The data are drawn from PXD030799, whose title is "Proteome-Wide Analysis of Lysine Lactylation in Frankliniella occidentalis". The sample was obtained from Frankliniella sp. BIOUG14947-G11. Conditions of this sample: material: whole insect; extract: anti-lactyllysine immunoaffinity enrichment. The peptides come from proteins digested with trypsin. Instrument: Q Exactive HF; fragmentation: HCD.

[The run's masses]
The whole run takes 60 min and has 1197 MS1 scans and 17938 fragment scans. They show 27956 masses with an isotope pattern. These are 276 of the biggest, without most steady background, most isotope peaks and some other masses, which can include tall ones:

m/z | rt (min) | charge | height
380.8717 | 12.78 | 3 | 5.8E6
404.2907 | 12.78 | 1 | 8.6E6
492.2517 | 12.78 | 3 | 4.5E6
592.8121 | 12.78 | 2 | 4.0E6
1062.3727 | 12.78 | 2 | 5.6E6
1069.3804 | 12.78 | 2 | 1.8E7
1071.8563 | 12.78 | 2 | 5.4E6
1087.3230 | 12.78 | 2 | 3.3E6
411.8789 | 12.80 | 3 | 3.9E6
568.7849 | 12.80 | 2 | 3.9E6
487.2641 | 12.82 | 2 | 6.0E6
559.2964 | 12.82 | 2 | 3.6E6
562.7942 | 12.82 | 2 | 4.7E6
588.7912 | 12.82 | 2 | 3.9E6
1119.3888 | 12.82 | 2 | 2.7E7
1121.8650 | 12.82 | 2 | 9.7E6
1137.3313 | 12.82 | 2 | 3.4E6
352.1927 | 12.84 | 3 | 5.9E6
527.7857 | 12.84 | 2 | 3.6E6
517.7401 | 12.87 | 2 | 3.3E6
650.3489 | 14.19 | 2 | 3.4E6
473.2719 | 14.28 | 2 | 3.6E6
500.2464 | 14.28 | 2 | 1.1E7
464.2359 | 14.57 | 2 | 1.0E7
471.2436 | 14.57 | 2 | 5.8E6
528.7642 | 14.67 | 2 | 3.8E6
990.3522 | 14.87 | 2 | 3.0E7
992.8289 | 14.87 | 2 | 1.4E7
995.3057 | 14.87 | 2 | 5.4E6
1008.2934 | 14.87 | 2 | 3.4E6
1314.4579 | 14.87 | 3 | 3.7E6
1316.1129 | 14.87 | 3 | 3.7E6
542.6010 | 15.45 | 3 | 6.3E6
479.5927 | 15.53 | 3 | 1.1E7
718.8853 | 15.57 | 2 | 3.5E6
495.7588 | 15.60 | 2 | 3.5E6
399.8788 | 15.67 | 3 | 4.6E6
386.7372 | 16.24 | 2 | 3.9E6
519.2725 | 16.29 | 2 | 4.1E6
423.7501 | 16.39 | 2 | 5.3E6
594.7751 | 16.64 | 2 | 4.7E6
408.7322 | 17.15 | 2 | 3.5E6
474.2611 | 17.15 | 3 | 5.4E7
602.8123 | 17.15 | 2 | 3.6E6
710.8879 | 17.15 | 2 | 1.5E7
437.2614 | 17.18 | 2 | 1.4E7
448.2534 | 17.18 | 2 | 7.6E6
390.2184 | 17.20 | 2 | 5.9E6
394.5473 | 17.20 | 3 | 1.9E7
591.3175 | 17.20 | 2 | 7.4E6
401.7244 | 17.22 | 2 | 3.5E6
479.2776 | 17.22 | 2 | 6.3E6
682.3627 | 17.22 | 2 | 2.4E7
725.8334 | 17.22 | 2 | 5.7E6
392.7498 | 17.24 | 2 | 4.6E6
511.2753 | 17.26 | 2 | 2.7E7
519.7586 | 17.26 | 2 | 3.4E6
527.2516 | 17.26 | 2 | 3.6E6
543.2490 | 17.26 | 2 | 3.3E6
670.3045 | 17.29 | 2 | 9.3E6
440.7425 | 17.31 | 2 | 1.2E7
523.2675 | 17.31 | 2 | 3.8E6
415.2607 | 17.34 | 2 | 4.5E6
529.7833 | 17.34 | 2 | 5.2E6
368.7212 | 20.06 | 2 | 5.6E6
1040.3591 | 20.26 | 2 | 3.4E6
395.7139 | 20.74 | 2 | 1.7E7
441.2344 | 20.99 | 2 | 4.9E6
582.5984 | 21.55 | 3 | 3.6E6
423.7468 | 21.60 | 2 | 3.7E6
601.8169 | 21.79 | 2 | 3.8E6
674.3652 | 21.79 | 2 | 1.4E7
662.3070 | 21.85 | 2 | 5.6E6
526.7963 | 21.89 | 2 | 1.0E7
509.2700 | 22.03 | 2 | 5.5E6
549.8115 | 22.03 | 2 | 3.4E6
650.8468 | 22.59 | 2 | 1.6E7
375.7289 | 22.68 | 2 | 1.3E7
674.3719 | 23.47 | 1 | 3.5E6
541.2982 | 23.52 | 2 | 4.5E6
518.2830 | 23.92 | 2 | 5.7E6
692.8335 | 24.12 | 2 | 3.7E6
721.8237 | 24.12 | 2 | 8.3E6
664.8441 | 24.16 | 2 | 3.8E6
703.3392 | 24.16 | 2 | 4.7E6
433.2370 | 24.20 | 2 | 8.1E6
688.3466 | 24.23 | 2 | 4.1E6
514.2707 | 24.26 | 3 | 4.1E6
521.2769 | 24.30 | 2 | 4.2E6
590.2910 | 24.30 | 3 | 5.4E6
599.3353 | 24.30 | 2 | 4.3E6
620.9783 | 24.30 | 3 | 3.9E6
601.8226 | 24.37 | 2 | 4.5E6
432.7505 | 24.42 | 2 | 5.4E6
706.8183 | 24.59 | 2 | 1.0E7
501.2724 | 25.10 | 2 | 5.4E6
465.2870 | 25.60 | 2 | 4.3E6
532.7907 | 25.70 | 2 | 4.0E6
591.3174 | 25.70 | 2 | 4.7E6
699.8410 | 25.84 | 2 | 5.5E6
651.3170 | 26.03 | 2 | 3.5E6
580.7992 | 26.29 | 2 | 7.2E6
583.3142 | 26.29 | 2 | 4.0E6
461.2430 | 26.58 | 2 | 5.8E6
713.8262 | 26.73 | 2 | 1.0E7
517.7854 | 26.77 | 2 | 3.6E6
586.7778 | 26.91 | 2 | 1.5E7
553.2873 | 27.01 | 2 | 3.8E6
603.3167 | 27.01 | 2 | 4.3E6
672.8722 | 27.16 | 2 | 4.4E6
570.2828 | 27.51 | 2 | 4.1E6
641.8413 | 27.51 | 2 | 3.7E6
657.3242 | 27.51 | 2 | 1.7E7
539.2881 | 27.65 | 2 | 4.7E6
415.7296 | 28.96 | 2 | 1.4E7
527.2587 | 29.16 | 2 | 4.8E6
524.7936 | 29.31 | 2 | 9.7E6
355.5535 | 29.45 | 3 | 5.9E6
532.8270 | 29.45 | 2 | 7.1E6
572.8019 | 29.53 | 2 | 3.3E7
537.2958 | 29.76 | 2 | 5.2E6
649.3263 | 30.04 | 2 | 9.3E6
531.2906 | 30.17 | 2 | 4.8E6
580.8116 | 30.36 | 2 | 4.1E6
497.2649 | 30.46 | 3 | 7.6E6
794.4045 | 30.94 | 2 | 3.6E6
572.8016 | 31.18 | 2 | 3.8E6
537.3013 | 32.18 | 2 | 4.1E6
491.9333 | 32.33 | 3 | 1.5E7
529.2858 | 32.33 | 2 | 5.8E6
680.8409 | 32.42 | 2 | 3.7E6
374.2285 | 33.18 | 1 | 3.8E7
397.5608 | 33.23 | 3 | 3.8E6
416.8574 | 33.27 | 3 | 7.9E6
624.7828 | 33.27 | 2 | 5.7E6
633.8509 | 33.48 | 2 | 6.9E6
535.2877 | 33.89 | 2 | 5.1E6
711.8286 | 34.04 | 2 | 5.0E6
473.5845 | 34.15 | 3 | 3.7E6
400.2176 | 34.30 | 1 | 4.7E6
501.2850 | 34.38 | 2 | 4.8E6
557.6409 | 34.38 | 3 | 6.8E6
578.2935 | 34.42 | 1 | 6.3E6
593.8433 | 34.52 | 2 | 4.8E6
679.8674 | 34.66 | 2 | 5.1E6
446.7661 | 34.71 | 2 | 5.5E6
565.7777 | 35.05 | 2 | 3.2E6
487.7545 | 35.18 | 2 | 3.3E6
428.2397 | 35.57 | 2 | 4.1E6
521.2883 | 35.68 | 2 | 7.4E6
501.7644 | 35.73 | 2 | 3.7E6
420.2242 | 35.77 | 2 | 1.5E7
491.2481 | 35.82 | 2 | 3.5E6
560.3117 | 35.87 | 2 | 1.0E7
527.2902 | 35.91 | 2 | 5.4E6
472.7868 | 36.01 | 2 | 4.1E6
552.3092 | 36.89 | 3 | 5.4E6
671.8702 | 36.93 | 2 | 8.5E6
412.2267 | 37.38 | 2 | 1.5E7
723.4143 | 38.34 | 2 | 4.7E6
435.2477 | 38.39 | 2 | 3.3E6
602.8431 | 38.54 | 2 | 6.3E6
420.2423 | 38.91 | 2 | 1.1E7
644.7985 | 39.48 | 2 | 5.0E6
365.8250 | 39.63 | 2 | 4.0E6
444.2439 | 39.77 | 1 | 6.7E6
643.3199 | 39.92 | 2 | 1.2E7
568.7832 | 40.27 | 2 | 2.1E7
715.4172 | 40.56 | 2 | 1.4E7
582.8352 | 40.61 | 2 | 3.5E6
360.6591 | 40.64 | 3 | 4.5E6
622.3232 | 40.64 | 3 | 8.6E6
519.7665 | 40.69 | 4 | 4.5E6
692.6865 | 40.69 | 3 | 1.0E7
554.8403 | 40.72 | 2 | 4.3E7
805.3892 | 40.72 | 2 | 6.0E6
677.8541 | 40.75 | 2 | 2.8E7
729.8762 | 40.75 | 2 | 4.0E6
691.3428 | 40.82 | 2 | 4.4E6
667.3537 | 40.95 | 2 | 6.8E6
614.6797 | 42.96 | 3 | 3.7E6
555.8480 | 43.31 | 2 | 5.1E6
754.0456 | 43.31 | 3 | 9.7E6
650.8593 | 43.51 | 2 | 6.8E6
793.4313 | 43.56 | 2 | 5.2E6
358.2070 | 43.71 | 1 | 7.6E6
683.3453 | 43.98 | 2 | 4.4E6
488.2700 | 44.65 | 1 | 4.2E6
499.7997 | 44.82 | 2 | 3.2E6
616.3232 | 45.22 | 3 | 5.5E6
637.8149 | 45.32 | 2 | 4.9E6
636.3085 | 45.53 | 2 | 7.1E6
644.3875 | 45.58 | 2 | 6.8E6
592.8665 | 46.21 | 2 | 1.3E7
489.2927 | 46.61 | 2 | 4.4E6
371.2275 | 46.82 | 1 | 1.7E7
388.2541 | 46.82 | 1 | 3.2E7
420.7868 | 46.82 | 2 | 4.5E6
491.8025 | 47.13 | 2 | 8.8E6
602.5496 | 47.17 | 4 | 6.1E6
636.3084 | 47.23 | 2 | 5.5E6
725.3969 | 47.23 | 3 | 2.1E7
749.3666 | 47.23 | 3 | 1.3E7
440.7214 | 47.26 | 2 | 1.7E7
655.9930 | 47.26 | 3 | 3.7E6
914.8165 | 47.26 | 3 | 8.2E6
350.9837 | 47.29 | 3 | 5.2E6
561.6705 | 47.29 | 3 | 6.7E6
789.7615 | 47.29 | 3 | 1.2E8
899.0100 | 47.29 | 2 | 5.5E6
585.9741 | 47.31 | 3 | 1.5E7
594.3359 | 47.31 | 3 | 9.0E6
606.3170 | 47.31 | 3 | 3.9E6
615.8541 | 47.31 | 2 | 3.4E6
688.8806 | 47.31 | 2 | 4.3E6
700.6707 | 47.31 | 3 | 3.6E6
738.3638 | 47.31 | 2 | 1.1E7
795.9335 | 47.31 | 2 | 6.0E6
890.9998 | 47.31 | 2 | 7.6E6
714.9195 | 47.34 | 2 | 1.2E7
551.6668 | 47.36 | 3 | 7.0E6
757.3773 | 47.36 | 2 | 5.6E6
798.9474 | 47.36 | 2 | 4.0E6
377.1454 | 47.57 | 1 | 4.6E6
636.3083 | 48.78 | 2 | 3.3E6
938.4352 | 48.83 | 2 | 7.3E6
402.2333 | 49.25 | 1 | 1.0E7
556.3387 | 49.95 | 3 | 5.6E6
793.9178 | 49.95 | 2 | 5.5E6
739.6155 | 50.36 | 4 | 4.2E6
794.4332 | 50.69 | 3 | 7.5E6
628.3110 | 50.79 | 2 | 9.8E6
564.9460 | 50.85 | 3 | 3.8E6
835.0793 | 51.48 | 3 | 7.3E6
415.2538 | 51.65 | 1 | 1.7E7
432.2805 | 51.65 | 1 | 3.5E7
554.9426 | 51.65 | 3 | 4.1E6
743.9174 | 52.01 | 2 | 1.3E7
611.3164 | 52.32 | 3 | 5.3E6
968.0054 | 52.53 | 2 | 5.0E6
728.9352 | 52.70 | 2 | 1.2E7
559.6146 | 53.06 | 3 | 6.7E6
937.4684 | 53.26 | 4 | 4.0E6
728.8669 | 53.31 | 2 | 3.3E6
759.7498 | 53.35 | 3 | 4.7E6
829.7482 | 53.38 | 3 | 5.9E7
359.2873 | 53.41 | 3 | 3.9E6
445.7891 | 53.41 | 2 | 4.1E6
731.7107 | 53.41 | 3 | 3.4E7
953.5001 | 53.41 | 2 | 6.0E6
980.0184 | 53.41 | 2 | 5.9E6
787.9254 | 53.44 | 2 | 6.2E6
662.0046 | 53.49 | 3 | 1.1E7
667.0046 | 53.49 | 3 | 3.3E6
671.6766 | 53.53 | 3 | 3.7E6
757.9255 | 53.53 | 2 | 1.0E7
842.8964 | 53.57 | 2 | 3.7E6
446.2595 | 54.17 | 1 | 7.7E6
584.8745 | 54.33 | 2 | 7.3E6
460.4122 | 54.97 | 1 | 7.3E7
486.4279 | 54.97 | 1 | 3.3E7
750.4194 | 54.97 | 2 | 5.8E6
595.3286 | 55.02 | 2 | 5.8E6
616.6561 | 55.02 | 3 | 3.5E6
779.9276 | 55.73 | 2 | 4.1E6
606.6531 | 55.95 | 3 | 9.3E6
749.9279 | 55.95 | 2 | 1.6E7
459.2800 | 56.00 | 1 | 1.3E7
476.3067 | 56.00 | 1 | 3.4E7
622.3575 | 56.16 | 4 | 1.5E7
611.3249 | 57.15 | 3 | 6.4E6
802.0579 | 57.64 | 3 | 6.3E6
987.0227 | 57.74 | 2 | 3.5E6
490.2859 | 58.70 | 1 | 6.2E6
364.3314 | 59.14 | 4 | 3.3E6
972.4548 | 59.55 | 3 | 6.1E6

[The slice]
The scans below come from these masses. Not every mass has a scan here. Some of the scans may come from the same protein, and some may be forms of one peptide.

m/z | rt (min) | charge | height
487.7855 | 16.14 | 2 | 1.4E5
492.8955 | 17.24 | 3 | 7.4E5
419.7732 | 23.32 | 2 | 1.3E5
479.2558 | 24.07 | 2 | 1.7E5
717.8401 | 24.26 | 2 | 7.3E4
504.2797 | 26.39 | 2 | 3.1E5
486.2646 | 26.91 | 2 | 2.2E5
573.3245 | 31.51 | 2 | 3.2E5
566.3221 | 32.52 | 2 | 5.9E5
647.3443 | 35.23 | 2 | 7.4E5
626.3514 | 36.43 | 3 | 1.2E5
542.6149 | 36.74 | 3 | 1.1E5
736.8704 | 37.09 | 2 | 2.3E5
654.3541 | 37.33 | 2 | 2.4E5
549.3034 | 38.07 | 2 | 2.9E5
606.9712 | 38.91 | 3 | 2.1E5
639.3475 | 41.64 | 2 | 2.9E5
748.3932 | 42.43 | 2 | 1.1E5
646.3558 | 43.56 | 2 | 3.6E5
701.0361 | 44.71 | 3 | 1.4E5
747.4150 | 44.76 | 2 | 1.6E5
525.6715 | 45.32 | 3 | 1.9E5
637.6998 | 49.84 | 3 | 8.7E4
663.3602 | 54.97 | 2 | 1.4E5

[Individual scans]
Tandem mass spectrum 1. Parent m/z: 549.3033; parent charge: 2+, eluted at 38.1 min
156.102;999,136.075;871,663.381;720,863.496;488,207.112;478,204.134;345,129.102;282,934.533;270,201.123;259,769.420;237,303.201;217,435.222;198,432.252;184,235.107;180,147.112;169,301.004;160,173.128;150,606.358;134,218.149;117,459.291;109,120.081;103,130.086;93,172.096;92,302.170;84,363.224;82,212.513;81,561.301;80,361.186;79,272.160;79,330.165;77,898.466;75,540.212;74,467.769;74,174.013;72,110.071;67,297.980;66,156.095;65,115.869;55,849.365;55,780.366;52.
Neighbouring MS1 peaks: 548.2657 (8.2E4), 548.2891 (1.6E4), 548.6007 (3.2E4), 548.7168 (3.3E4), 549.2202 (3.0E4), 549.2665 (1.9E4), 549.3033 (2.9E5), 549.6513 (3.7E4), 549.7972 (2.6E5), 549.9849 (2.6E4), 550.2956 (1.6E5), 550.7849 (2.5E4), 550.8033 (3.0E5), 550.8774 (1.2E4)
Annotation:
F immonium: 120.081
y1-H2O+: 129.102
y1-NH3+: 130.086
Y immonium: 136.075
y1+: 147.112
y2+: 204.134
a2+: 207.112
b2+: 235.107
int. AK(lac): 272.160
y3+: 303.201
int. GFGV: 361.186
y8++: 432.252
b3+: 435.222
y5+: 459.291
y9++: 467.769
y6+: 606.358
y7+: 663.381
y8+: 863.496
y9+: 934.533
Likeliest peptide: YAK(lac)GFGVVGK
Confidence: 90%
Could also be: none close
Source protein: vitamin-K-epoxide reductase (warfarin-sensitive) (LOC113207895, A0A6J1SPF7, Frankliniella occidentalis)

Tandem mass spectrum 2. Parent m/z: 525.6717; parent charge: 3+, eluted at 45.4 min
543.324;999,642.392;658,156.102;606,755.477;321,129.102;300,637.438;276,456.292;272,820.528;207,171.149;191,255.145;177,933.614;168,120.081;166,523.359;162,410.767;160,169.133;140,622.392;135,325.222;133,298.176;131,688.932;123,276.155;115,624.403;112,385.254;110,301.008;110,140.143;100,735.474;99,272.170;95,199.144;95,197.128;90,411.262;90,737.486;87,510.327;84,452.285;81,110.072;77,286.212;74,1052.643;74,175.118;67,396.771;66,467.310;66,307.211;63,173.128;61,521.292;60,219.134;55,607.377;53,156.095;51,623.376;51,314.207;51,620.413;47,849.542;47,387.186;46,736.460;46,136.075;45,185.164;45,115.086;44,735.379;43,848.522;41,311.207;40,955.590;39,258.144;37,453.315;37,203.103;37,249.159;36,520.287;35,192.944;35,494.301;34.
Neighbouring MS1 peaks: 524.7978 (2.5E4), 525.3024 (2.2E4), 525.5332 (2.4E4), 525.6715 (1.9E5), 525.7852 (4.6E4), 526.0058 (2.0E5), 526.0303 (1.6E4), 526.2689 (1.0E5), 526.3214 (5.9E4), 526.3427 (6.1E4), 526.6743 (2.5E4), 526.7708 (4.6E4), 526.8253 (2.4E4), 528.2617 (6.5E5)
Annotation:
int. PV-CO: 169.133
a2+: 171.149
y1+: 175.118
int. PV: 197.128
b2+: 199.144
y2-NH3+: 255.145
int. VSA: 258.144
y2+: 272.170
int. K(lac)L-CO: 286.212
int. PK(lac): 298.176
int. K(lac)L: 314.207
int. VKP: 325.222
y3+: 385.254
b7++: 410.767
int. PK(lac)L: 411.262
y4+: 456.292
b8++: 467.310
int. VPK(lac)L: 510.327
b5+: 523.359
y5+: 543.324
int. PVPK(lac)L: 607.377
b6+: 620.413
y6+: 642.392
y12++: 688.932
y7+: 755.477
b7+: 820.528
b8+: 933.614
y8+: 955.590
y9+: 1052.643
Likeliest peptide: VVKPVPK(lac)LVSAIPR
Confidence: 90%
Could also be: none close
Source protein: Fatty acid synthase (LOC127751615, A0A9C6X906, Frankliniella occidentalis)

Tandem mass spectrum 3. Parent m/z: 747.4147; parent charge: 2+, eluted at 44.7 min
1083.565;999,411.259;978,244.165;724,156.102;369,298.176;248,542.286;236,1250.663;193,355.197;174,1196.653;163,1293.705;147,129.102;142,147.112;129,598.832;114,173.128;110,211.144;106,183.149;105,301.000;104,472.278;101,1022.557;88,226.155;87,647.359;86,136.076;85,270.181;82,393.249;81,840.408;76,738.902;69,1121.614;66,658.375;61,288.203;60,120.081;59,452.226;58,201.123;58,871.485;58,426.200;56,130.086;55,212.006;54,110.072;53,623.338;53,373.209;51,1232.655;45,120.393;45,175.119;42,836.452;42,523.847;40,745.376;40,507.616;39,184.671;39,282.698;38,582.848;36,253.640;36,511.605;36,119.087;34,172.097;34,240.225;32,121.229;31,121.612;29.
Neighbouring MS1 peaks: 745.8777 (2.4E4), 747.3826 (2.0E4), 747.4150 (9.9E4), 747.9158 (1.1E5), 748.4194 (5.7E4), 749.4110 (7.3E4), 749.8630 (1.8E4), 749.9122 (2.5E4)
Annotation:
y1-H2O+: 129.102
y1-NH3+: 130.086
y1+: 147.112
a1+: 173.128
int. PL-CO: 183.149
int. PL: 211.144
y2-H2O+: 226.155
y2+: 244.165
a2+: 270.181
b2+: 298.176
y3-H2O+: 355.197
y3+: 373.209
b3-H2O+: 393.249
b3+: 411.259
int. PDNV: 426.200
y4+: 472.278
y10++: 542.286
y11++: 598.832
b5+: 623.338
y12++: 647.359
y6+: 658.375
precursor-NH3++: 738.902
b7+: 836.452
y8+: 871.485
b9+: 1022.557
y10+: 1083.565
b10+: 1121.614
y11+: 1196.653
b11-H2O+: 1232.655
b11+: 1250.663
y12+: 1293.705
Likeliest peptide: K(lac)PLPDNVSVVEPK
Confidence: 90%
Could also be: none close
Source protein: 40S ribosomal protein S3 (LOC113203226, A0A6J1RXT0, Frankliniella occidentalis)

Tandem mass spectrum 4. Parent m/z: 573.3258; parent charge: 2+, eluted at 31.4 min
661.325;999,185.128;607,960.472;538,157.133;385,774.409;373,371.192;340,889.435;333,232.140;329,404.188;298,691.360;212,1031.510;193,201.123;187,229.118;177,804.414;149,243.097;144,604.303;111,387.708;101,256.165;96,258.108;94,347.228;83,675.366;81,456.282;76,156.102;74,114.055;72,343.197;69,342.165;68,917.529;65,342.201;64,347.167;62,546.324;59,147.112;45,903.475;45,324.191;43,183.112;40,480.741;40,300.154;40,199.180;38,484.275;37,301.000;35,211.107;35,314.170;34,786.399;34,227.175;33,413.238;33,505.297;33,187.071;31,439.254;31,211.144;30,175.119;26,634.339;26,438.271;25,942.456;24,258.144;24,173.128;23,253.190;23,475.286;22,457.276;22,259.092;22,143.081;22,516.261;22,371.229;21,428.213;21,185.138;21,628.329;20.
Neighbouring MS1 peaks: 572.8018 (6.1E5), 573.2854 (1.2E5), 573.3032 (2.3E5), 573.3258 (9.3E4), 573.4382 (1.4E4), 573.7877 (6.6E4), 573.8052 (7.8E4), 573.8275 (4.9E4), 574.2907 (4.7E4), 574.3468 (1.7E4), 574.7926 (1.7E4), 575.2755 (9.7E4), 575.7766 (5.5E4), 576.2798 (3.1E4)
Annotation:
y1+: 147.112
a2+: 201.123
b2-H2O+: 211.107
b2+: 229.118
b3-H2O+: 324.191
b3+: 342.201
y2+: 347.228
y4+: 505.297
y5+: 634.339
y6+: 691.360
y8+: 917.529
Likeliest peptide: EVILGESAK(lac)K
Confidence: 40%
Could also be: none of these (60%)
Source protein: Fatty acid synthase (LOC127751615, A0A9C6X906, Frankliniella occidentalis), if the peptide is right

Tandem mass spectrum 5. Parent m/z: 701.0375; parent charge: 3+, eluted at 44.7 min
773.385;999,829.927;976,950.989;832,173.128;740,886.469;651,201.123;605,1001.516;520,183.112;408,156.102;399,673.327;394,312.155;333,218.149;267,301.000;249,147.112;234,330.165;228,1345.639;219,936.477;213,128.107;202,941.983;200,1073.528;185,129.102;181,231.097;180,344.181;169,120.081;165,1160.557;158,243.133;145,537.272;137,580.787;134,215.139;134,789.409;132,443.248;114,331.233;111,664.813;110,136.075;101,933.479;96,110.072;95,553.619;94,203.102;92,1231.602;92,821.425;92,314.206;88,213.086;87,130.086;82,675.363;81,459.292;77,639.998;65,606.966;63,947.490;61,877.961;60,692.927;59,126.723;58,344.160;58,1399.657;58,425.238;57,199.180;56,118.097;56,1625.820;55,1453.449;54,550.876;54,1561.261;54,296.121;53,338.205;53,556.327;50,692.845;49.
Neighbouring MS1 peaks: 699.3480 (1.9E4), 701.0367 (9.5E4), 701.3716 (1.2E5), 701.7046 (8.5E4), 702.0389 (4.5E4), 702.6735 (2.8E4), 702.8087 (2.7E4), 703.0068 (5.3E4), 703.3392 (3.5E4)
Annotation:
H immonium: 110.072
F immonium: 120.081
y1-H2O+: 129.102
y1-NH3+: 130.086
y1+: 147.112
a2+: 173.128
b2-H2O+: 183.112
b2+: 201.123
int. TE-CO: 203.102
int. TE-H2O: 213.086
int. EL-CO: 215.139
y2+: 218.149
int. TE: 231.097
int. EL: 243.133
b3-H2O+: 312.155
y3-NH3+: 314.206
b3+: 330.165
y3+: 331.233
int. TEL: 344.181
b4-H2O+: 425.238
b4+: 443.248
y4+: 459.292
y9++: 537.272
b5+: 556.327
y10++: 580.787
y12-NH3++: 664.813
y12++: 673.327
y6+: 675.363
y13++: 773.385
y7+: 789.409
y14++: 829.927
y15-NH3++: 877.961
y15++: 886.469
b16-H2O++: 933.479
y8+: 936.477
y16-H2O++: 941.983
y16++: 950.989
y17++: 1001.516
y9+: 1073.528
y10+: 1160.557
y11+: 1231.602
y12+: 1345.639
Likeliest peptide: VTELLK(lac)NASHFNSEQLAK
Confidence: 90%
Could also be: none close
Source protein: Fatty acid synthase (LOC127751615, A0A9C6X906, Frankliniella occidentalis)

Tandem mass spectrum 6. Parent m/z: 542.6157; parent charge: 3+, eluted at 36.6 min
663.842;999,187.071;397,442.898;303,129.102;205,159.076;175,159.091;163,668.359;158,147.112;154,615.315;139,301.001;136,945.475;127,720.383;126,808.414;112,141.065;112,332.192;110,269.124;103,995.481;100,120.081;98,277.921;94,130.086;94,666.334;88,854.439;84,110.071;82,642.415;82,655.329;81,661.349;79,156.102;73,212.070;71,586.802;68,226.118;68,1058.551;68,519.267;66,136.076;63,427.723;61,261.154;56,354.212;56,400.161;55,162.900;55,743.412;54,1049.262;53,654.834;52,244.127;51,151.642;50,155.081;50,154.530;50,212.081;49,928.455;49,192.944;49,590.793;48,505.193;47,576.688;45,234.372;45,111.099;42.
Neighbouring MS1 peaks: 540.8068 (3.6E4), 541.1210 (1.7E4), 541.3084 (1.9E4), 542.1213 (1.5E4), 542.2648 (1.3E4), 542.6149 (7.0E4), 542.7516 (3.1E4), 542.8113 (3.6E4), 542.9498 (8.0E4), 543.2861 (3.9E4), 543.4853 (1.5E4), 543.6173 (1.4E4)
Annotation:
H immonium: 110.071
F immonium: 120.081
y1-H2O+: 129.102
y1-NH3+: 130.086
y1+: 147.112
int. PG: 155.081
a2+: 159.076
b2+: 187.071
y2-NH3+: 244.127
y2+: 261.154
int. PGN: 269.124
y3+: 332.192
y11+++: 442.898
int. PGNLH: 519.267
y9++: 586.802
y10++: 615.315
y11-H2O++: 654.834
y11-NH3++: 655.329
y5+: 661.349
y11++: 663.842
int. PGNLHF: 666.334
y12++: 720.383
y6+: 808.414
y7-NH3+: 928.455
y7+: 945.475
y8+: 1058.551
Likeliest peptide: GEIPGNLHFK(lac)EANK
Confidence: 90%
Could also be: none close
Source protein: Fatty acid synthase (LOC127751615, A0A9C6X906, Frankliniella occidentalis)

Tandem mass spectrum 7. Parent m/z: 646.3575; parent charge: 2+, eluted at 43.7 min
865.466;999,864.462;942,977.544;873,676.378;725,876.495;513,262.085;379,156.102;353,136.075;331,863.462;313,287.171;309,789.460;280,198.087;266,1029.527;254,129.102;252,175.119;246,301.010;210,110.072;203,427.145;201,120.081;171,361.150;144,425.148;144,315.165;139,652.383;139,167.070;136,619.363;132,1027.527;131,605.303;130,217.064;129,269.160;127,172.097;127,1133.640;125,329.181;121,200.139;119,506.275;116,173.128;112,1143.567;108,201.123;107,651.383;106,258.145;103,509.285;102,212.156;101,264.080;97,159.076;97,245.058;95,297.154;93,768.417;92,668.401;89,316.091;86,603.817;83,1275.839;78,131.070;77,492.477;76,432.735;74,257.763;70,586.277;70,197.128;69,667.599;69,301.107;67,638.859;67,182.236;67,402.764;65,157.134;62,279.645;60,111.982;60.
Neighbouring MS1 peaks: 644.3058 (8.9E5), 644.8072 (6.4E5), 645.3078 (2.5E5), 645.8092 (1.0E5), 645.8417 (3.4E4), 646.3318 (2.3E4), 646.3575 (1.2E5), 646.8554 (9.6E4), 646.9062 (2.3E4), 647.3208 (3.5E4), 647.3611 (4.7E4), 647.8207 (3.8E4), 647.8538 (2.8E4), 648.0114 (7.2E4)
Annotation:
b2+: 159.076
y1+: 175.119
b3-H2O+: 198.087
int. TGV: 258.145
a4+: 287.171
b4-H2O+: 297.154
b4+: 315.165
y3+: 506.275
y4+: 619.363
y5+: 676.378
b9-H2O+: 768.417
y6+: 789.460
y7+: 876.495
y8+: 977.544
y10+: 1133.640
Likeliest peptide: GTGVTSIGLMK(lac)R
Confidence: 90%
Could also be: none close
Source protein: Fatty acid synthase (LOC127751615, A0A9C6X906, Frankliniella occidentalis)

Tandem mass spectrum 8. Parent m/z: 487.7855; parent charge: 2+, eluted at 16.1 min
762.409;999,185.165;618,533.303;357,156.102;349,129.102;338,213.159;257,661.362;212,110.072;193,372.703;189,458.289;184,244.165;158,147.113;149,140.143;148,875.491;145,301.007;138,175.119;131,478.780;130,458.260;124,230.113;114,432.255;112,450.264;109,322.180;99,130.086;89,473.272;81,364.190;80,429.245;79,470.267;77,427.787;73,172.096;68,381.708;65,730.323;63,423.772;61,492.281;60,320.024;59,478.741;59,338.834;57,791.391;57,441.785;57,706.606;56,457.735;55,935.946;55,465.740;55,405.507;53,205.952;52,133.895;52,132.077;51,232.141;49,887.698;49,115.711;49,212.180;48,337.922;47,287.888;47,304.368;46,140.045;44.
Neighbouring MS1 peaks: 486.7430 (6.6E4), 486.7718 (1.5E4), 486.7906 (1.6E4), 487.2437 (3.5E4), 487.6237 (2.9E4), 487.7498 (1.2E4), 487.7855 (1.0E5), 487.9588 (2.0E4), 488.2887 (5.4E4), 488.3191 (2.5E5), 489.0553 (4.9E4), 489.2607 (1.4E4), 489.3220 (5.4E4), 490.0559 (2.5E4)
Annotation:
y1+: 175.119
a2+: 185.165
b2+: 213.159
int. TQ: 230.113
y2+: 232.141
y5-H2O++: 322.180
y6-H2O++: 372.703
y6++: 381.708
y7-H2O++: 429.245
y3+: 432.255
precursor-H2O++: 478.780
y4+: 533.303
y5+: 661.362
y6+: 762.409
y7+: 875.491
Likeliest peptide: VLTQTK(lac)GR
Confidence: 90%
Could also be: none close
Source protein: Fatty acid synthase (LOC127751615, A0A9C6X906, Frankliniella occidentalis)

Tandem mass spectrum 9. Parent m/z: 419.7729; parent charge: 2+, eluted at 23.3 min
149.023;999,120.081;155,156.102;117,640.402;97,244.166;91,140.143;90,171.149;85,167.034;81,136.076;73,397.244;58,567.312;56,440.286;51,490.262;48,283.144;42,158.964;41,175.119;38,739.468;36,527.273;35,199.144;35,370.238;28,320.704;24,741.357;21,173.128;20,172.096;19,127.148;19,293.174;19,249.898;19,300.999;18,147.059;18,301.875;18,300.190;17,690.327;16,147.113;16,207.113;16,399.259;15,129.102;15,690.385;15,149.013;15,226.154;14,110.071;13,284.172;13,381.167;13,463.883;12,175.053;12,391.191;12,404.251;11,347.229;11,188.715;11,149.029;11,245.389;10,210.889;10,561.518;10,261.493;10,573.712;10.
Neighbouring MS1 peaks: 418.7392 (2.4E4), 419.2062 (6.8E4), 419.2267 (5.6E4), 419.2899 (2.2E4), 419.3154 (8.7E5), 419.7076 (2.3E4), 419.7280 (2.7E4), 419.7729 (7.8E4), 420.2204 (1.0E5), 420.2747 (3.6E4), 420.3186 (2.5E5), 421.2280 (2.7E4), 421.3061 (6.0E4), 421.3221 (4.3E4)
Annotation:
y1-H2O+: 129.102
y1+: 147.113
a2+: 171.149
b2+: 199.144
y2-H2O+: 226.154
y2+: 244.166
y5++: 320.704
y6++: 370.238
b3+: 399.259
y4+: 440.286
y5+: 640.402
y6+: 739.468
Likeliest peptide: VVK(lac)PVPK
Confidence: 90%
Could also be: none close
Source protein: Fatty acid synthase (LOC127751615, A0A9C6X906, Frankliniella occidentalis)

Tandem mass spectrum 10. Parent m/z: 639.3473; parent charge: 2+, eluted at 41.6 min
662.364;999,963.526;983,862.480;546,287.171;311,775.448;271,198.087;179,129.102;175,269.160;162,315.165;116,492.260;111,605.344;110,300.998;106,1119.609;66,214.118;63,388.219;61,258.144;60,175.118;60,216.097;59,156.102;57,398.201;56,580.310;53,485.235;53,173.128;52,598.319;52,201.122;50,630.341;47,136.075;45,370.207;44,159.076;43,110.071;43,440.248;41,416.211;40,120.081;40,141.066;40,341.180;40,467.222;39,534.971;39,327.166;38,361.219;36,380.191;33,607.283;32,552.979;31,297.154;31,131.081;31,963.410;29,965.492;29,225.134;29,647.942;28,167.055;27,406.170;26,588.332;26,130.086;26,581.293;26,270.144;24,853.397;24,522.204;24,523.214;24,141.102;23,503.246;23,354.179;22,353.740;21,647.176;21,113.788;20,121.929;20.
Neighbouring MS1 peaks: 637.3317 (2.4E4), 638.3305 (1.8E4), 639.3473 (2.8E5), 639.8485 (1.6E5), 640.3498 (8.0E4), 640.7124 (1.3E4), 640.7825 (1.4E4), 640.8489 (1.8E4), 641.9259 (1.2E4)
Compared with scan 7, this peptide measures about 14.02 Da lighter. Shared peaks include scan 7's b2+, b4+ and y1+. Shifted by that mass: scan 7's y3+ to 492.260, y4+ to 605.344, y5+ to 662.364, y6+ to 775.448, y7+ to 862.480.
Annotation:
a2+: 131.081
b2-H2O+: 141.066
b2+: 159.076
int. VT-CO: 173.128
y1+: 175.118
b3-H2O+: 198.087
int. VT: 201.122
b3+: 216.097
int. TGV: 258.144
a4+: 287.171
b4-H2O+: 297.154
b4+: 315.165
y2+: 361.219
a5+: 388.219
b5-H2O+: 398.201
b5+: 416.211
b6-H2O+: 485.235
y3+: 492.260
b6+: 503.246
b7-H2O+: 598.319
y4+: 605.344
precursor-H2O++: 630.341
y5+: 662.364
y6+: 775.448
y7+: 862.480
y8+: 963.526
y10+: 1119.609
Likeliest peptide: GTGVTSIGLMK(cm)R
Confidence: 75%
Could also be: none of these (25%)
Source protein: Fatty acid synthase (LOC127751615, A0A9C6X906, Frankliniella occidentalis), if the peptide is right

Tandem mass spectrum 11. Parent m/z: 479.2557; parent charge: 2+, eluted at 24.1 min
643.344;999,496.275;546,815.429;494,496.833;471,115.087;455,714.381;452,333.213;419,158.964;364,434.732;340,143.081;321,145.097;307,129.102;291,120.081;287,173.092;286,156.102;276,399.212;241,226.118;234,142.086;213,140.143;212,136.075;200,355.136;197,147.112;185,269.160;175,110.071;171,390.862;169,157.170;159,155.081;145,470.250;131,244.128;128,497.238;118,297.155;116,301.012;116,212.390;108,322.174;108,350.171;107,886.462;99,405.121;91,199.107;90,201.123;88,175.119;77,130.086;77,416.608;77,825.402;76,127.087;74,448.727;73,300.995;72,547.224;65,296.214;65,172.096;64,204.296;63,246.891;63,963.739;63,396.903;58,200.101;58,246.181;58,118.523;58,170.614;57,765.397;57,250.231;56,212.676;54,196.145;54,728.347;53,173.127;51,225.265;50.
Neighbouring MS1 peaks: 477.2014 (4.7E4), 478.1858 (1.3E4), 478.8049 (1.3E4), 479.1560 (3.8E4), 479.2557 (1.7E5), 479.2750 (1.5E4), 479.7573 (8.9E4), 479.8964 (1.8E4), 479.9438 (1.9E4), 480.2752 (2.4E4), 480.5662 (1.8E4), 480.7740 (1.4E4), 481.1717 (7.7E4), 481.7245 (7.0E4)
Annotation:
a2+: 115.087
F immonium: 120.081
y1-H2O+: 129.102
y1-NH3+: 130.086
Y immonium: 136.075
b2+: 143.081
int. AT-CO: 145.097
y1+: 147.112
int. AT-H2O: 155.081
int. AT: 173.092
b3-H2O+: 226.118
b3+: 244.128
b4-H2O+: 297.155
y4++: 322.174
y2+: 333.213
int. YK(cm): 350.171
y6-H2O++: 399.212
y7-H2O++: 434.732
precursor-H2O++: 470.250
y3+: 496.275
int. FYK(cm): 497.238
y4+: 643.344
y5+: 714.381
y6+: 815.429
y7+: 886.462
Likeliest peptide: AATAFYK(cm)K
Confidence: 75%
Could also be: none of these (25%)
Source protein: Fatty acid synthase (LOC127751615, A0A9C6X906, Frankliniella occidentalis), if the peptide is right

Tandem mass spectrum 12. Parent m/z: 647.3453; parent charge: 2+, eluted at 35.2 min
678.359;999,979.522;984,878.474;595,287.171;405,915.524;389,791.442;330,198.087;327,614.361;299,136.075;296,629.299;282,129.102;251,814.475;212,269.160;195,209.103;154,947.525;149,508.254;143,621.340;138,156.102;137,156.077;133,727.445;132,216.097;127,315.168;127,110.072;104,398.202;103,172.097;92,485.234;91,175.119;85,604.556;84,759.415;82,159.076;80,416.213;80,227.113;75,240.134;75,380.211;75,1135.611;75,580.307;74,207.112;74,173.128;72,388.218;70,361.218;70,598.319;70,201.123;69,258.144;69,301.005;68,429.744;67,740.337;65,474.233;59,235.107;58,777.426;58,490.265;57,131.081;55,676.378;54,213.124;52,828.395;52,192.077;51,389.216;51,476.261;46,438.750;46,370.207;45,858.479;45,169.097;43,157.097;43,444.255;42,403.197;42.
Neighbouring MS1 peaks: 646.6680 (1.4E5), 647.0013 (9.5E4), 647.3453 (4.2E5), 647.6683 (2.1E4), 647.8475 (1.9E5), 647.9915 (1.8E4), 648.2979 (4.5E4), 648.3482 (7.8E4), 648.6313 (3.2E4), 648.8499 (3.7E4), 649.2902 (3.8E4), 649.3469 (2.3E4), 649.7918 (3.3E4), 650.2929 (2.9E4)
Against scan 7, this peptide measures about 1.98 Da heavier. Shared peaks include that scan's b2+, b4+ and y1+. Moved by the same mass: scan 7's y3+ to 508.254, y4+ to 621.340, y5+ to 678.359, y6+ to 791.442, y7+ to 878.474.
Annotation:
int. GV-CO: 129.102
a2+: 131.081
int. GV: 157.097
b2+: 159.076
int. VT-CO: 173.128
y1+: 175.119
b3-H2O+: 198.087
int. VT: 201.123
b3+: 216.097
int. TGV-H2O: 240.134
int. TGV: 258.144
a4+: 287.171
b4+: 315.168
y2+: 361.218
a5+: 388.218
b5-H2O+: 398.202
b5+: 416.213
y3-CH4SO+: 444.255
b6-H2O+: 485.234
y8++: 490.265
y3+: 508.254
b7-H2O+: 598.319
y5-CH4SO+: 614.361
y4+: 621.340
y5+: 678.359
y6-CH4SO+: 727.445
y6+: 791.442
y7-CH4SO+: 814.475
y7+: 878.474
y8-CH4SO+: 915.524
y8+: 979.522
y10+: 1135.611
Likeliest peptide: GTGVTSIGLM(ox)K(cm)R
Confidence: 75%
Could also be: none of these (25%)
Source protein: Fatty acid synthase (LOC127751615, A0A9C6X906, Frankliniella occidentalis), if the peptide is right

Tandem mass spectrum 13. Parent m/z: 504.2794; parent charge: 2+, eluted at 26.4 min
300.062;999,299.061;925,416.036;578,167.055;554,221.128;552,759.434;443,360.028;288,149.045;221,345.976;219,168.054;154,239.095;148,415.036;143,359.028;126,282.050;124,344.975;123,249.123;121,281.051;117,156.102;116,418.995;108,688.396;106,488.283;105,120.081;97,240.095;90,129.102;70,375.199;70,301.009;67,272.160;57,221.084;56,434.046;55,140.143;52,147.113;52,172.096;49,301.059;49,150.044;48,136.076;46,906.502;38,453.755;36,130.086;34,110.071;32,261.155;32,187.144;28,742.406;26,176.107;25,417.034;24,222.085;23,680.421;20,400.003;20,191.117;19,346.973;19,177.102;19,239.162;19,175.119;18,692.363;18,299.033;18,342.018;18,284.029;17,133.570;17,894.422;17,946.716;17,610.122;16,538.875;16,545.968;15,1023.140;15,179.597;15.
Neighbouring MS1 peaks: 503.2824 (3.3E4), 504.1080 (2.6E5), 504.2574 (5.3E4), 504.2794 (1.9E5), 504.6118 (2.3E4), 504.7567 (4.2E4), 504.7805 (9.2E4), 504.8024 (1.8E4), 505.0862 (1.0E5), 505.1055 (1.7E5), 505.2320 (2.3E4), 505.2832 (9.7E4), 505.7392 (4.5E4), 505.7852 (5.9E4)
Annotation:
F immonium: 120.081
y1-H2O+: 129.102
y1-NH3+: 130.086
y1+: 147.113
a2+: 221.128
b2+: 249.123
y2+: 261.155
y3+: 375.199
y7++: 453.755
y4+: 488.283
y5+: 688.396
y6-NH3+: 742.406
y6+: 759.434
y7+: 906.502
Likeliest peptide: TFAK(lac)LNNK
Confidence: 90%
Could also be: none close
Source protein: Fatty acid synthase (LOC127751615, A0A9C6X906, Frankliniella occidentalis)

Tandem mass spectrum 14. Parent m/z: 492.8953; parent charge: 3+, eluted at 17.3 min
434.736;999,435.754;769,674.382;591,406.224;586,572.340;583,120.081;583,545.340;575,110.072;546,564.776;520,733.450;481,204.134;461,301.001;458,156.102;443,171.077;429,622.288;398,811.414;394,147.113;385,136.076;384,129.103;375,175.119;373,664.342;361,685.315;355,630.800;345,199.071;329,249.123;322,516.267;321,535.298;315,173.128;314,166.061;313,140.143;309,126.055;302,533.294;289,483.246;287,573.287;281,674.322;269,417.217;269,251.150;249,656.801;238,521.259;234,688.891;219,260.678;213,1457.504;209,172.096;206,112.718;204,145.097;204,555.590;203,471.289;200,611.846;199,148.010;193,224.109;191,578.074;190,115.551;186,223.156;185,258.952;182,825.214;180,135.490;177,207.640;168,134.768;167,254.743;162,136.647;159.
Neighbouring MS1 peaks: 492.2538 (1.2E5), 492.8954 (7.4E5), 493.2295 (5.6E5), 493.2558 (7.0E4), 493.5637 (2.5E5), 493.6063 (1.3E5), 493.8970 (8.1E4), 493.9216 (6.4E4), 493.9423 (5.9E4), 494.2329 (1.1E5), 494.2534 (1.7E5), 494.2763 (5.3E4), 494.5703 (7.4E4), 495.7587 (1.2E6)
Annotation:
H immonium: 110.072
Y immonium: 136.076
y1+: 175.119
b2-H2O+: 199.071
y6++: 406.224
y7++: 434.736
y3-NH3+: 471.289
y8++: 516.267
y4+: 545.340
y9-NH3++: 564.776
y9++: 573.287
y10-NH3++: 622.288
y10++: 630.800
y11++: 674.322
y5+: 674.382
Likeliest peptide: ESDNYGHEGK(lac)LR
Confidence: 80%
Could also be: none of these (20%)
Source protein: Fatty acid synthase (LOC127751615, A0A9C6X906, Frankliniella occidentalis), if the peptide is right

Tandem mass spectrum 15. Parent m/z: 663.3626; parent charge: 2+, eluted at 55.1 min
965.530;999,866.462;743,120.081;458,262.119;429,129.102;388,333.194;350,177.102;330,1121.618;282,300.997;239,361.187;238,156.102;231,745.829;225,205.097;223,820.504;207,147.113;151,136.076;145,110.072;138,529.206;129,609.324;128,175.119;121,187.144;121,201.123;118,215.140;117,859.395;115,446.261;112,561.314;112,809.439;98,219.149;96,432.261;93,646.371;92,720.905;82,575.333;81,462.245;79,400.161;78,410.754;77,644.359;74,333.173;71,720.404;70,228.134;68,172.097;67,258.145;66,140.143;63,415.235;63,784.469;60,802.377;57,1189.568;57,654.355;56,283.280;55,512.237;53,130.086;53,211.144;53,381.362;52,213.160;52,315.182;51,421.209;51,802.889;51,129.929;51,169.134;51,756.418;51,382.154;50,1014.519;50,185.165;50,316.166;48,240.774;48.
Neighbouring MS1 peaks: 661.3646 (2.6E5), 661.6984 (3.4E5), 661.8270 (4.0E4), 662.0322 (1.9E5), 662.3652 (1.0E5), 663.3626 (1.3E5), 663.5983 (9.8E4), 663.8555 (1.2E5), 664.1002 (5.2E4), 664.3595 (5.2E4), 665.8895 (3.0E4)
Annotation:
F immonium: 120.081
y1-H2O+: 129.102
y1-NH3+: 130.086
Y immonium: 136.076
y1+: 147.113
a2+: 177.102
b2+: 205.097
y2-H2O+: 258.145
b3+: 262.119
y3+: 333.173
a4+: 333.194
b4+: 361.187
int. GK(lac)Y: 421.209
y4+: 446.261
y10++: 561.314
y5+: 609.324
precursor-H2O++: 654.355
y6+: 809.439
y7+: 866.462
y8+: 965.530
y10+: 1121.618
Likeliest peptide: GFGVVGK(lac)YLGEK
Confidence: 90%
Could also be: none close
Source protein: vitamin-K-epoxide reductase (warfarin-sensitive) (LOC113207895, A0A6J1SPF7, Frankliniella occidentalis)

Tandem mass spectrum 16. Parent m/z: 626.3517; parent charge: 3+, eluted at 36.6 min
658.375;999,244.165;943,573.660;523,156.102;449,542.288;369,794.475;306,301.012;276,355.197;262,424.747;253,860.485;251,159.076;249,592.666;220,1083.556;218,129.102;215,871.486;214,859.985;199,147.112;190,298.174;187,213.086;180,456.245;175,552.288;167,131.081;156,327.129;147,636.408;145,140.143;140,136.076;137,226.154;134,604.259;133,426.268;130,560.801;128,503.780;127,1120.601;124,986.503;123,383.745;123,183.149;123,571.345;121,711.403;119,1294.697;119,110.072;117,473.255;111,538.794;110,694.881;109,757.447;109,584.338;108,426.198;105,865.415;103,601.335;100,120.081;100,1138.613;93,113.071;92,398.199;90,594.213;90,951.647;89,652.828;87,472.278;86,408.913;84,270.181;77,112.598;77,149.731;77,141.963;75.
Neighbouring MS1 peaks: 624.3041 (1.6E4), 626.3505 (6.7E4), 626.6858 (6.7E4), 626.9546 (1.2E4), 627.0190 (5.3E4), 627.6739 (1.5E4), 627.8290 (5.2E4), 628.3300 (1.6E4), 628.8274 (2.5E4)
Relative to scan 3, the neutral mass is about 383.22 Da heavier. Shared peaks include scan 3's y1+, y2+, y4+, y6+, y8+, y10+ and y10++. Moved by the same mass: that scan's b3+ to 794.475 (b7+ here).
Annotation:
y1-H2O+: 129.102
a2+: 131.081
y1+: 147.112
b2+: 159.076
int. PD: 213.086
y2-H2O+: 226.154
y2+: 244.165
int. PK(lac)-CO: 270.181
int. PK(lac): 298.174
int. PDN: 327.129
y3-H2O+: 355.197
int. PDNV: 426.198
int. PK(lac)K: 426.268
b4+: 456.245
y4+: 472.278
b9++: 503.780
y10++: 542.288
b10-NH3++: 552.288
b10++: 560.801
y5+: 571.345
y15+++: 573.660
b5+: 584.338
y16+++: 592.666
b11-H2O++: 601.335
int. PK(lac)KPL: 636.408
y6+: 658.375
b13-NH3++: 694.881
y13++: 711.403
y7+: 757.447
b7+: 794.475
y15++: 859.985
y15++ M+1: 860.485
y8+: 871.486
y9+: 986.503
y10+: 1083.556
b10+: 1120.601
Likeliest peptide: TGPK(lac)KPLPDNVSVVEPK
Confidence: 85%
Could also be: none of these (15%)
Source protein: 40S ribosomal protein S3 (LOC113203226, A0A6J1RXT0, Frankliniella occidentalis)

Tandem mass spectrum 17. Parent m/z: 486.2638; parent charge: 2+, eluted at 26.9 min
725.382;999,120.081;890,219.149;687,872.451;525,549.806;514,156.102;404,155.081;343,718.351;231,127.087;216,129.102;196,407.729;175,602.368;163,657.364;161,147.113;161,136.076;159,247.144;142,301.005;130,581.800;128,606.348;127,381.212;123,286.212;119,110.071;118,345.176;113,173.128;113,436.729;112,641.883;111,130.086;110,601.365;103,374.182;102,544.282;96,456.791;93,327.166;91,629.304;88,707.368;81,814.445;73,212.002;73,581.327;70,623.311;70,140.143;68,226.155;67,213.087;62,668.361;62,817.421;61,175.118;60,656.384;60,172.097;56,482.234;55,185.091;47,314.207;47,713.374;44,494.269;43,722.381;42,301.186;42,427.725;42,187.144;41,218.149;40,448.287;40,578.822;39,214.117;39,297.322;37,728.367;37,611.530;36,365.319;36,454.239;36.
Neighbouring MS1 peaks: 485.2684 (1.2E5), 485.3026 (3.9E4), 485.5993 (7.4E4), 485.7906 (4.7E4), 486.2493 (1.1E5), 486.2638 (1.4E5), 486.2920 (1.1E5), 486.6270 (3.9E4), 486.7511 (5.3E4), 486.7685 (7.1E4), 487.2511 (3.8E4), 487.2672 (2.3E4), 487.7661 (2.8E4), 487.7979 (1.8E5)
Annotation:
F immonium: 120.081
y1-H2O+: 129.102
y1-NH3+: 130.086
Y immonium: 136.076
y1+: 147.113
y2+: 218.149
a2+: 219.149
b2+: 247.144
int. GSK(lac)-H2O: 327.166
int. GSK(lac): 345.176
y3+: 381.212
y7-H2O++: 427.725
y7++: 436.729
y4+: 581.327
y5+: 668.361
y6-H2O+: 707.368
y6+: 725.382
y7+: 872.451
Likeliest peptide: VFGSK(lac)YAK
Confidence: 90%
Could also be: none close
Source protein: vitamin-K-epoxide reductase (warfarin-sensitive) (LOC113207895, A0A6J1SPF7, Frankliniella occidentalis)

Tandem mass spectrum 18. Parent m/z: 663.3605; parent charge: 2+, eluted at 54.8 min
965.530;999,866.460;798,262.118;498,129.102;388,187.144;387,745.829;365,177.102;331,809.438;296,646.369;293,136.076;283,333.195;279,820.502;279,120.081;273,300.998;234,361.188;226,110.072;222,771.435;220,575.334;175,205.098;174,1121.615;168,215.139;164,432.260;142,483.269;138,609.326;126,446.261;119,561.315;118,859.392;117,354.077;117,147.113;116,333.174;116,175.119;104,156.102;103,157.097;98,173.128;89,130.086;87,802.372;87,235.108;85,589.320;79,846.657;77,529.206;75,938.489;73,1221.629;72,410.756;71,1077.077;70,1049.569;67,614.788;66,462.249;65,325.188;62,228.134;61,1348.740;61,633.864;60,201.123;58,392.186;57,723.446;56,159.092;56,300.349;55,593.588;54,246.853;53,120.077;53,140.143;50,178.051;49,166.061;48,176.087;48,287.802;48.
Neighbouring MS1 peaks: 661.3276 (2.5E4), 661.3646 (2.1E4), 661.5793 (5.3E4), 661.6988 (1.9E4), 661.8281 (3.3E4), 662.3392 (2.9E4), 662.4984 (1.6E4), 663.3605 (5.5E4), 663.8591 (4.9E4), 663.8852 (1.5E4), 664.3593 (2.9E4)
Same precursor as scan 15 and at about the same time. The peaks in common include that scan's y3+, y4+, y5+, y6+, y7+, y8+, y10+ and y10++.
Annotation:
F immonium: 120.081
y1-H2O+: 129.102
y1-NH3+: 130.086
Y immonium: 136.076
y1+: 147.113
int. GV: 157.097
a2+: 177.102
b2+: 205.098
b3+: 262.118
y3+: 333.174
a4+: 333.195
b4+: 361.188
y4+: 446.261
y8++: 483.269
y10++: 561.315
y5+: 609.326
y6+: 809.438
y7+: 866.460
y8+: 965.530
y10+: 1121.615
Likeliest peptide: GFGVVGK(lac)YLGEK
Confidence: 90%
Could also be: none close
Source protein: vitamin-K-epoxide reductase (warfarin-sensitive) (LOC113207895, A0A6J1SPF7, Frankliniella occidentalis)

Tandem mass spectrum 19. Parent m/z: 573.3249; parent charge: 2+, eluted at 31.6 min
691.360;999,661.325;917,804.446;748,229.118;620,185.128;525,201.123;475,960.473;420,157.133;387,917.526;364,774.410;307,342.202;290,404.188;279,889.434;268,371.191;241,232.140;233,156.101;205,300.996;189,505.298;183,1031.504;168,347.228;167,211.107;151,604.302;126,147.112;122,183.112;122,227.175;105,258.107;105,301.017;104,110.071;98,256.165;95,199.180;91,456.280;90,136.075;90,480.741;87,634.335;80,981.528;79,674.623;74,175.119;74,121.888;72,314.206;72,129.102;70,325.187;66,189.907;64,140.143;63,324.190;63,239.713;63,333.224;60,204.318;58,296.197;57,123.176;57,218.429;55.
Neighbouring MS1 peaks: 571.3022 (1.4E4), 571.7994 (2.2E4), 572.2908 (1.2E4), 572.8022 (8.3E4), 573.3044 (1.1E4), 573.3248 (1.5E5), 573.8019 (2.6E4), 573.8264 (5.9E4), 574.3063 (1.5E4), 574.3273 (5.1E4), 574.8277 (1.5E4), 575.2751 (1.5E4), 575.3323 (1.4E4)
Annotation:
y1-H2O+: 129.102
y1+: 147.112
int. IL-CO: 199.180
a2+: 201.123
b2-H2O+: 211.107
int. IL: 227.175
b2+: 229.118
a3+: 314.206
b3-H2O+: 324.190
b3+: 342.202
y2+: 347.228
y4+: 505.298
y5+: 634.335
y6+: 691.360
y7+: 804.446
y8+: 917.526
b9-H2O+: 981.528
Likeliest peptide: EVILGESAK(lac)K
Confidence: 90%
Could also be: none close
Source protein: Fatty acid synthase (LOC127751615, A0A9C6X906, Frankliniella occidentalis)

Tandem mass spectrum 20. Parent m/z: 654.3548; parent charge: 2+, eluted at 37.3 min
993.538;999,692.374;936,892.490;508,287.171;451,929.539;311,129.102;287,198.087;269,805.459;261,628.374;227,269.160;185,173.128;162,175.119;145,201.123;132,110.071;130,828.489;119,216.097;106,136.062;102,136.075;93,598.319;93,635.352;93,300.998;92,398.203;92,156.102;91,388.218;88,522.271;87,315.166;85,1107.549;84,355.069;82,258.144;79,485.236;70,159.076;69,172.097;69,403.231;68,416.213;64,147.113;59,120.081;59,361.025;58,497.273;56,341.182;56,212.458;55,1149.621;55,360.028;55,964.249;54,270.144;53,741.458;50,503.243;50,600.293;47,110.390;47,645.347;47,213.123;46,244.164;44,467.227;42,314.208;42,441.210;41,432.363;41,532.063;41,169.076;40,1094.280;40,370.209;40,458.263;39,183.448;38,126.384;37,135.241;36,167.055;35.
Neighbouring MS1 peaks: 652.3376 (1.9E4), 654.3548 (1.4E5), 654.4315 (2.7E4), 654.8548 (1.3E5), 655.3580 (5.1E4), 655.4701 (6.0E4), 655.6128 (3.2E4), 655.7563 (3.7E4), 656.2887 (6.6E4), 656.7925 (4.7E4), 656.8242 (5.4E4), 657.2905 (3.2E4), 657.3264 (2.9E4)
Relative to scan 7, this peptide measures about 15.99 Da heavier. Shared peaks include that scan's b2+, b4+ and y1+. Shifted by that mass: scan 7's y3+ to 522.271, y4+ to 635.352, y5+ to 692.374, y6+ to 805.459, y7+ to 892.490.
Annotation:
b2+: 159.076
int. VT-CO: 173.128
y1+: 175.119
b3-H2O+: 198.087
int. VT: 201.123
b3+: 216.097
int. TGV: 258.144
a4+: 287.171
b4+: 315.166
a5+: 388.218
b5-H2O+: 398.203
y6++: 403.231
b5+: 416.213
b6-H2O+: 485.236
y8++: 497.273
b6+: 503.243
y3+: 522.271
b7-H2O+: 598.319
y5-CH4SO+: 628.374
y4+: 635.352
precursor-H2O++: 645.347
y5+: 692.374
y6-CH4SO+: 741.458
y6+: 805.459
y7-CH4SO+: 828.489
y7+: 892.490
y8-CH4SO+: 929.539
y8+: 993.538
y10+: 1149.621
Likeliest peptide: GTGVTSIGLM(ox)K(lac)R
Confidence: 90%
Could also be: none close
Source protein: Fatty acid synthase (LOC127751615, A0A9C6X906, Frankliniella occidentalis)

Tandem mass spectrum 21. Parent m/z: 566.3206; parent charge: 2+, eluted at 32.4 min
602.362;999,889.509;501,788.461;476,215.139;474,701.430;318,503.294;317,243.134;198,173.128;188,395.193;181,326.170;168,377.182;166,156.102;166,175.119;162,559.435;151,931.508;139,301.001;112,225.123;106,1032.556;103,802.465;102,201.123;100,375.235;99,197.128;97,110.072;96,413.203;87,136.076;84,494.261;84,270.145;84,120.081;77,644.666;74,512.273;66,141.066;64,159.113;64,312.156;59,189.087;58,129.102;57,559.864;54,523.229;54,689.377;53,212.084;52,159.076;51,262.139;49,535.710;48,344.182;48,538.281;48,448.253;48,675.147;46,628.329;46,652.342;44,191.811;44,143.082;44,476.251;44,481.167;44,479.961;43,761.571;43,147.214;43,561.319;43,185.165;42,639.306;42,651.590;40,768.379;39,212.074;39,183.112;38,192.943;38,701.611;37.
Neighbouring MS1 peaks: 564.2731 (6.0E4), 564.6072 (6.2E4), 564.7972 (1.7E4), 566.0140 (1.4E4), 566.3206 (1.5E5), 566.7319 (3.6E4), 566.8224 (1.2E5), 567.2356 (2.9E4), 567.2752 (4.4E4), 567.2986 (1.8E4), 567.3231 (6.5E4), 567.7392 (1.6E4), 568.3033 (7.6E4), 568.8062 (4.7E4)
Annotation:
y1+: 175.119
int. TS: 189.087
a2+: 215.139
b2-H2O+: 225.123
b2+: 243.134
b3-H2O+: 326.170
b3+: 344.182
y2+: 375.235
b4-H2O+: 413.203
y3+: 503.294
b5-H2O+: 512.273
y4+: 602.362
y5+: 701.430
y6+: 788.461
y7+: 889.509
Likeliest peptide: ELTSVVQK(lac)R
Confidence: 90%
Could also be: none close
Source protein: 40S ribosomal protein S3 (LOC113203226, A0A6J1RXT0, Frankliniella occidentalis)

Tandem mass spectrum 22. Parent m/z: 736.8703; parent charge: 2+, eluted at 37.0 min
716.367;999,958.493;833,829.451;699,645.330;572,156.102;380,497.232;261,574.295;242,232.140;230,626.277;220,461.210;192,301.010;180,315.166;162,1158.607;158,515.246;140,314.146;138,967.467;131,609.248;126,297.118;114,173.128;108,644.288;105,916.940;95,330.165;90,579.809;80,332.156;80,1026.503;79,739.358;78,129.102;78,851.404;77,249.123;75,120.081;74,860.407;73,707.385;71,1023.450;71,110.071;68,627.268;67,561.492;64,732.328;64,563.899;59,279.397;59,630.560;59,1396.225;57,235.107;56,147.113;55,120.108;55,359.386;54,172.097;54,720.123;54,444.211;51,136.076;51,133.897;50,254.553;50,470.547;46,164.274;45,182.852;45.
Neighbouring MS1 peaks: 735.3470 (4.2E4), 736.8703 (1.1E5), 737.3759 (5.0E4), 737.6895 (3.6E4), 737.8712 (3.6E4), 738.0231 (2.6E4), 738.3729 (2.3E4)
Annotation:
y2+: 232.140
b3-H2O+: 297.118
int. NK(lac): 315.166
int. K(lac)E: 330.165
int. NK(lac)E: 444.211
y4+: 461.210
b4-H2O+: 497.232
b4+: 515.246
y5+: 574.295
y10++: 579.809
b5-H2O+: 626.277
b5+: 644.288
y6+: 645.330
y7+: 716.367
b6-H2O+: 739.358
y8+: 829.451
y9+: 958.493
y10+: 1158.607
Likeliest peptide: EANK(lac)EIAALNDGR
Confidence: 90%
Could also be: none close
Source protein: Fatty acid synthase (LOC127751615, A0A9C6X906, Frankliniella occidentalis)

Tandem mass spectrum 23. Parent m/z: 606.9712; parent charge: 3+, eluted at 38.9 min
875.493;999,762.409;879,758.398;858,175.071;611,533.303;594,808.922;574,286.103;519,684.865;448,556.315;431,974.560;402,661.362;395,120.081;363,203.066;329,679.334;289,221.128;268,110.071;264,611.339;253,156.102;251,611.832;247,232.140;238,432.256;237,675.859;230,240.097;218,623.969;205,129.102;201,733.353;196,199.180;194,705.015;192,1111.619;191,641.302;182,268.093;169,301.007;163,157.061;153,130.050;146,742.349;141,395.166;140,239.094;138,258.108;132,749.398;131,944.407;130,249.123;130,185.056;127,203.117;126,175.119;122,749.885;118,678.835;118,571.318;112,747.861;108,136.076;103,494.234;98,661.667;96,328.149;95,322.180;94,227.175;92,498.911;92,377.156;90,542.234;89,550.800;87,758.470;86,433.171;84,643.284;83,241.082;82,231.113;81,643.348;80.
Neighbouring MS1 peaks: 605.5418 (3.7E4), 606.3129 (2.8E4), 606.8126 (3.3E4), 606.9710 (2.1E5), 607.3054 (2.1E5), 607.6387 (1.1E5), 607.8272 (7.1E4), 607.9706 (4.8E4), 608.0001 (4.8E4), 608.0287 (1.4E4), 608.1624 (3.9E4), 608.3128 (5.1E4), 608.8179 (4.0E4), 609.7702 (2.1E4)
Against scan 8, this peptide measures about 844.34 Da heavier. Recurring here: scan 8's y1+, y2+, y3+, y4+, y5+, y6+ and y7+.
Annotation:
H immonium: 110.071
F immonium: 120.081
a2+: 175.071
y1+: 175.119
b2-H2O+: 185.056
b2+: 203.066
int. TF-CO: 221.128
int. TF-H2O: 231.113
y2+: 232.140
int. EQ-H2O: 240.097
int. TF: 249.123
int. EQ: 258.108
b3-H2O+: 286.103
y5-H2O++: 322.180
int. EQH-H2O: 377.156
int. EQH: 395.166
y3+: 432.256
b4-H2O+: 433.171
int. EQHV: 494.234
y4+: 533.303
int. FEQH: 542.234
y9++: 556.315
y10-H2O++: 611.339
y10-NH3++: 611.832
y5-H2O+: 643.348
y5+: 661.362
y11-H2O++: 675.859
y11++: 684.865
y12-H2O++: 749.398
y12-NH3++: 749.885
y12++: 758.398
y6+: 762.409
y13++: 808.922
y7+: 875.493
b8+: 944.407
y8+: 974.560
y9+: 1111.619
Likeliest peptide: DSTFEQHVLTQTK(lac)GR
Confidence: 90%
Could also be: none close
Source protein: Fatty acid synthase (LOC127751615, A0A9C6X906, Frankliniella occidentalis)

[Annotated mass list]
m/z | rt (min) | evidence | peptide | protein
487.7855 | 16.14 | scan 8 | VLTQTK(lac)GR | Fatty acid synthase (A0A9C6X906)
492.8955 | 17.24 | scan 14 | ESDNYGHEGK(lac)LR (uncertain) | Fatty acid synthase (A0A9C6X906), if the peptide is right
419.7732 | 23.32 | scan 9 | VVK(lac)PVPK | Fatty acid synthase (A0A9C6X906)
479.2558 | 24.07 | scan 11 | AATAFYK(cm)K (uncertain) | Fatty acid synthase (A0A9C6X906), if the peptide is right
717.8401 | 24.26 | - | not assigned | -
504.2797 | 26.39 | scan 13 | TFAK(lac)LNNK | Fatty acid synthase (A0A9C6X906)
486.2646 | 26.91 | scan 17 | VFGSK(lac)YAK | vitamin-K-epoxide reductase (warfarin-sensitive) (A0A6J1SPF7)
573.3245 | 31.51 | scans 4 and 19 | EVILGESAK(lac)K | Fatty acid synthase (A0A9C6X906)
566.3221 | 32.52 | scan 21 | ELTSVVQK(lac)R | 40S ribosomal protein S3 (A0A6J1RXT0)
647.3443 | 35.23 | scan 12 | GTGVTSIGLM(ox)K(cm)R (uncertain) | Fatty acid synthase (A0A9C6X906), if the peptide is right
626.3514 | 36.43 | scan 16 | TGPK(lac)KPLPDNVSVVEPK | 40S ribosomal protein S3 (A0A6J1RXT0)
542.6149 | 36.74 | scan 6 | GEIPGNLHFK(lac)EANK | Fatty acid synthase (A0A9C6X906)
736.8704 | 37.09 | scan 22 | EANK(lac)EIAALNDGR | Fatty acid synthase (A0A9C6X906)
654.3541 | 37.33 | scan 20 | GTGVTSIGLM(ox)K(lac)R | Fatty acid synthase (A0A9C6X906)
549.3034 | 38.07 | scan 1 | YAK(lac)GFGVVGK | vitamin-K-epoxide reductase (warfarin-sensitive) (A0A6J1SPF7)
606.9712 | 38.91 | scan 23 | DSTFEQHVLTQTK(lac)GR | Fatty acid synthase (A0A9C6X906)
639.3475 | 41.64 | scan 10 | GTGVTSIGLMK(cm)R (uncertain) | Fatty acid synthase (A0A9C6X906), if the peptide is right
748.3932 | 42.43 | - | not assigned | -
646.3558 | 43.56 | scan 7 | GTGVTSIGLMK(lac)R | Fatty acid synthase (A0A9C6X906)
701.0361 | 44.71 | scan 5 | VTELLK(lac)NASHFNSEQLAK | Fatty acid synthase (A0A9C6X906)
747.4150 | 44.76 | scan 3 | K(lac)PLPDNVSVVEPK | 40S ribosomal protein S3 (A0A6J1RXT0)
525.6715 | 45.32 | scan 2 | VVKPVPK(lac)LVSAIPR | Fatty acid synthase (A0A9C6X906)
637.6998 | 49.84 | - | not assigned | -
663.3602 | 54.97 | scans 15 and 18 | GFGVVGK(lac)YLGEK | vitamin-K-epoxide reductase (warfarin-sensitive) (A0A6J1SPF7)

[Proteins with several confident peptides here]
- Scans 1, 15, 17 and 18: 3 peptides of vitamin-K-epoxide reductase (warfarin-sensitive) (LOC113207895, A0A6J1SPF7, Frankliniella occidentalis). These scans cover residues 53-72 of its 178 residues.
- Scans 2, 5, 6, 7, 8, 9, 13, 19, 20, 22 and 23: 10 peptides of Fatty acid synthase (LOC127751615, A0A9C6X906, Frankliniella occidentalis). These scans cover residues 367-389, 793-804, 911-918, 1628-1642, 1767-1780, 2295-2312 and 2374-2383 of its 2389 residues. Scans 4, 10, 11, 12 and 14 may belong here too.
- Scans 3, 16 and 21: 3 peptides of 40S ribosomal protein S3 (LOC113203226, A0A6J1RXT0, Frankliniella occidentalis). These scans cover residues 68-76 and 198-214 of its 237 residues.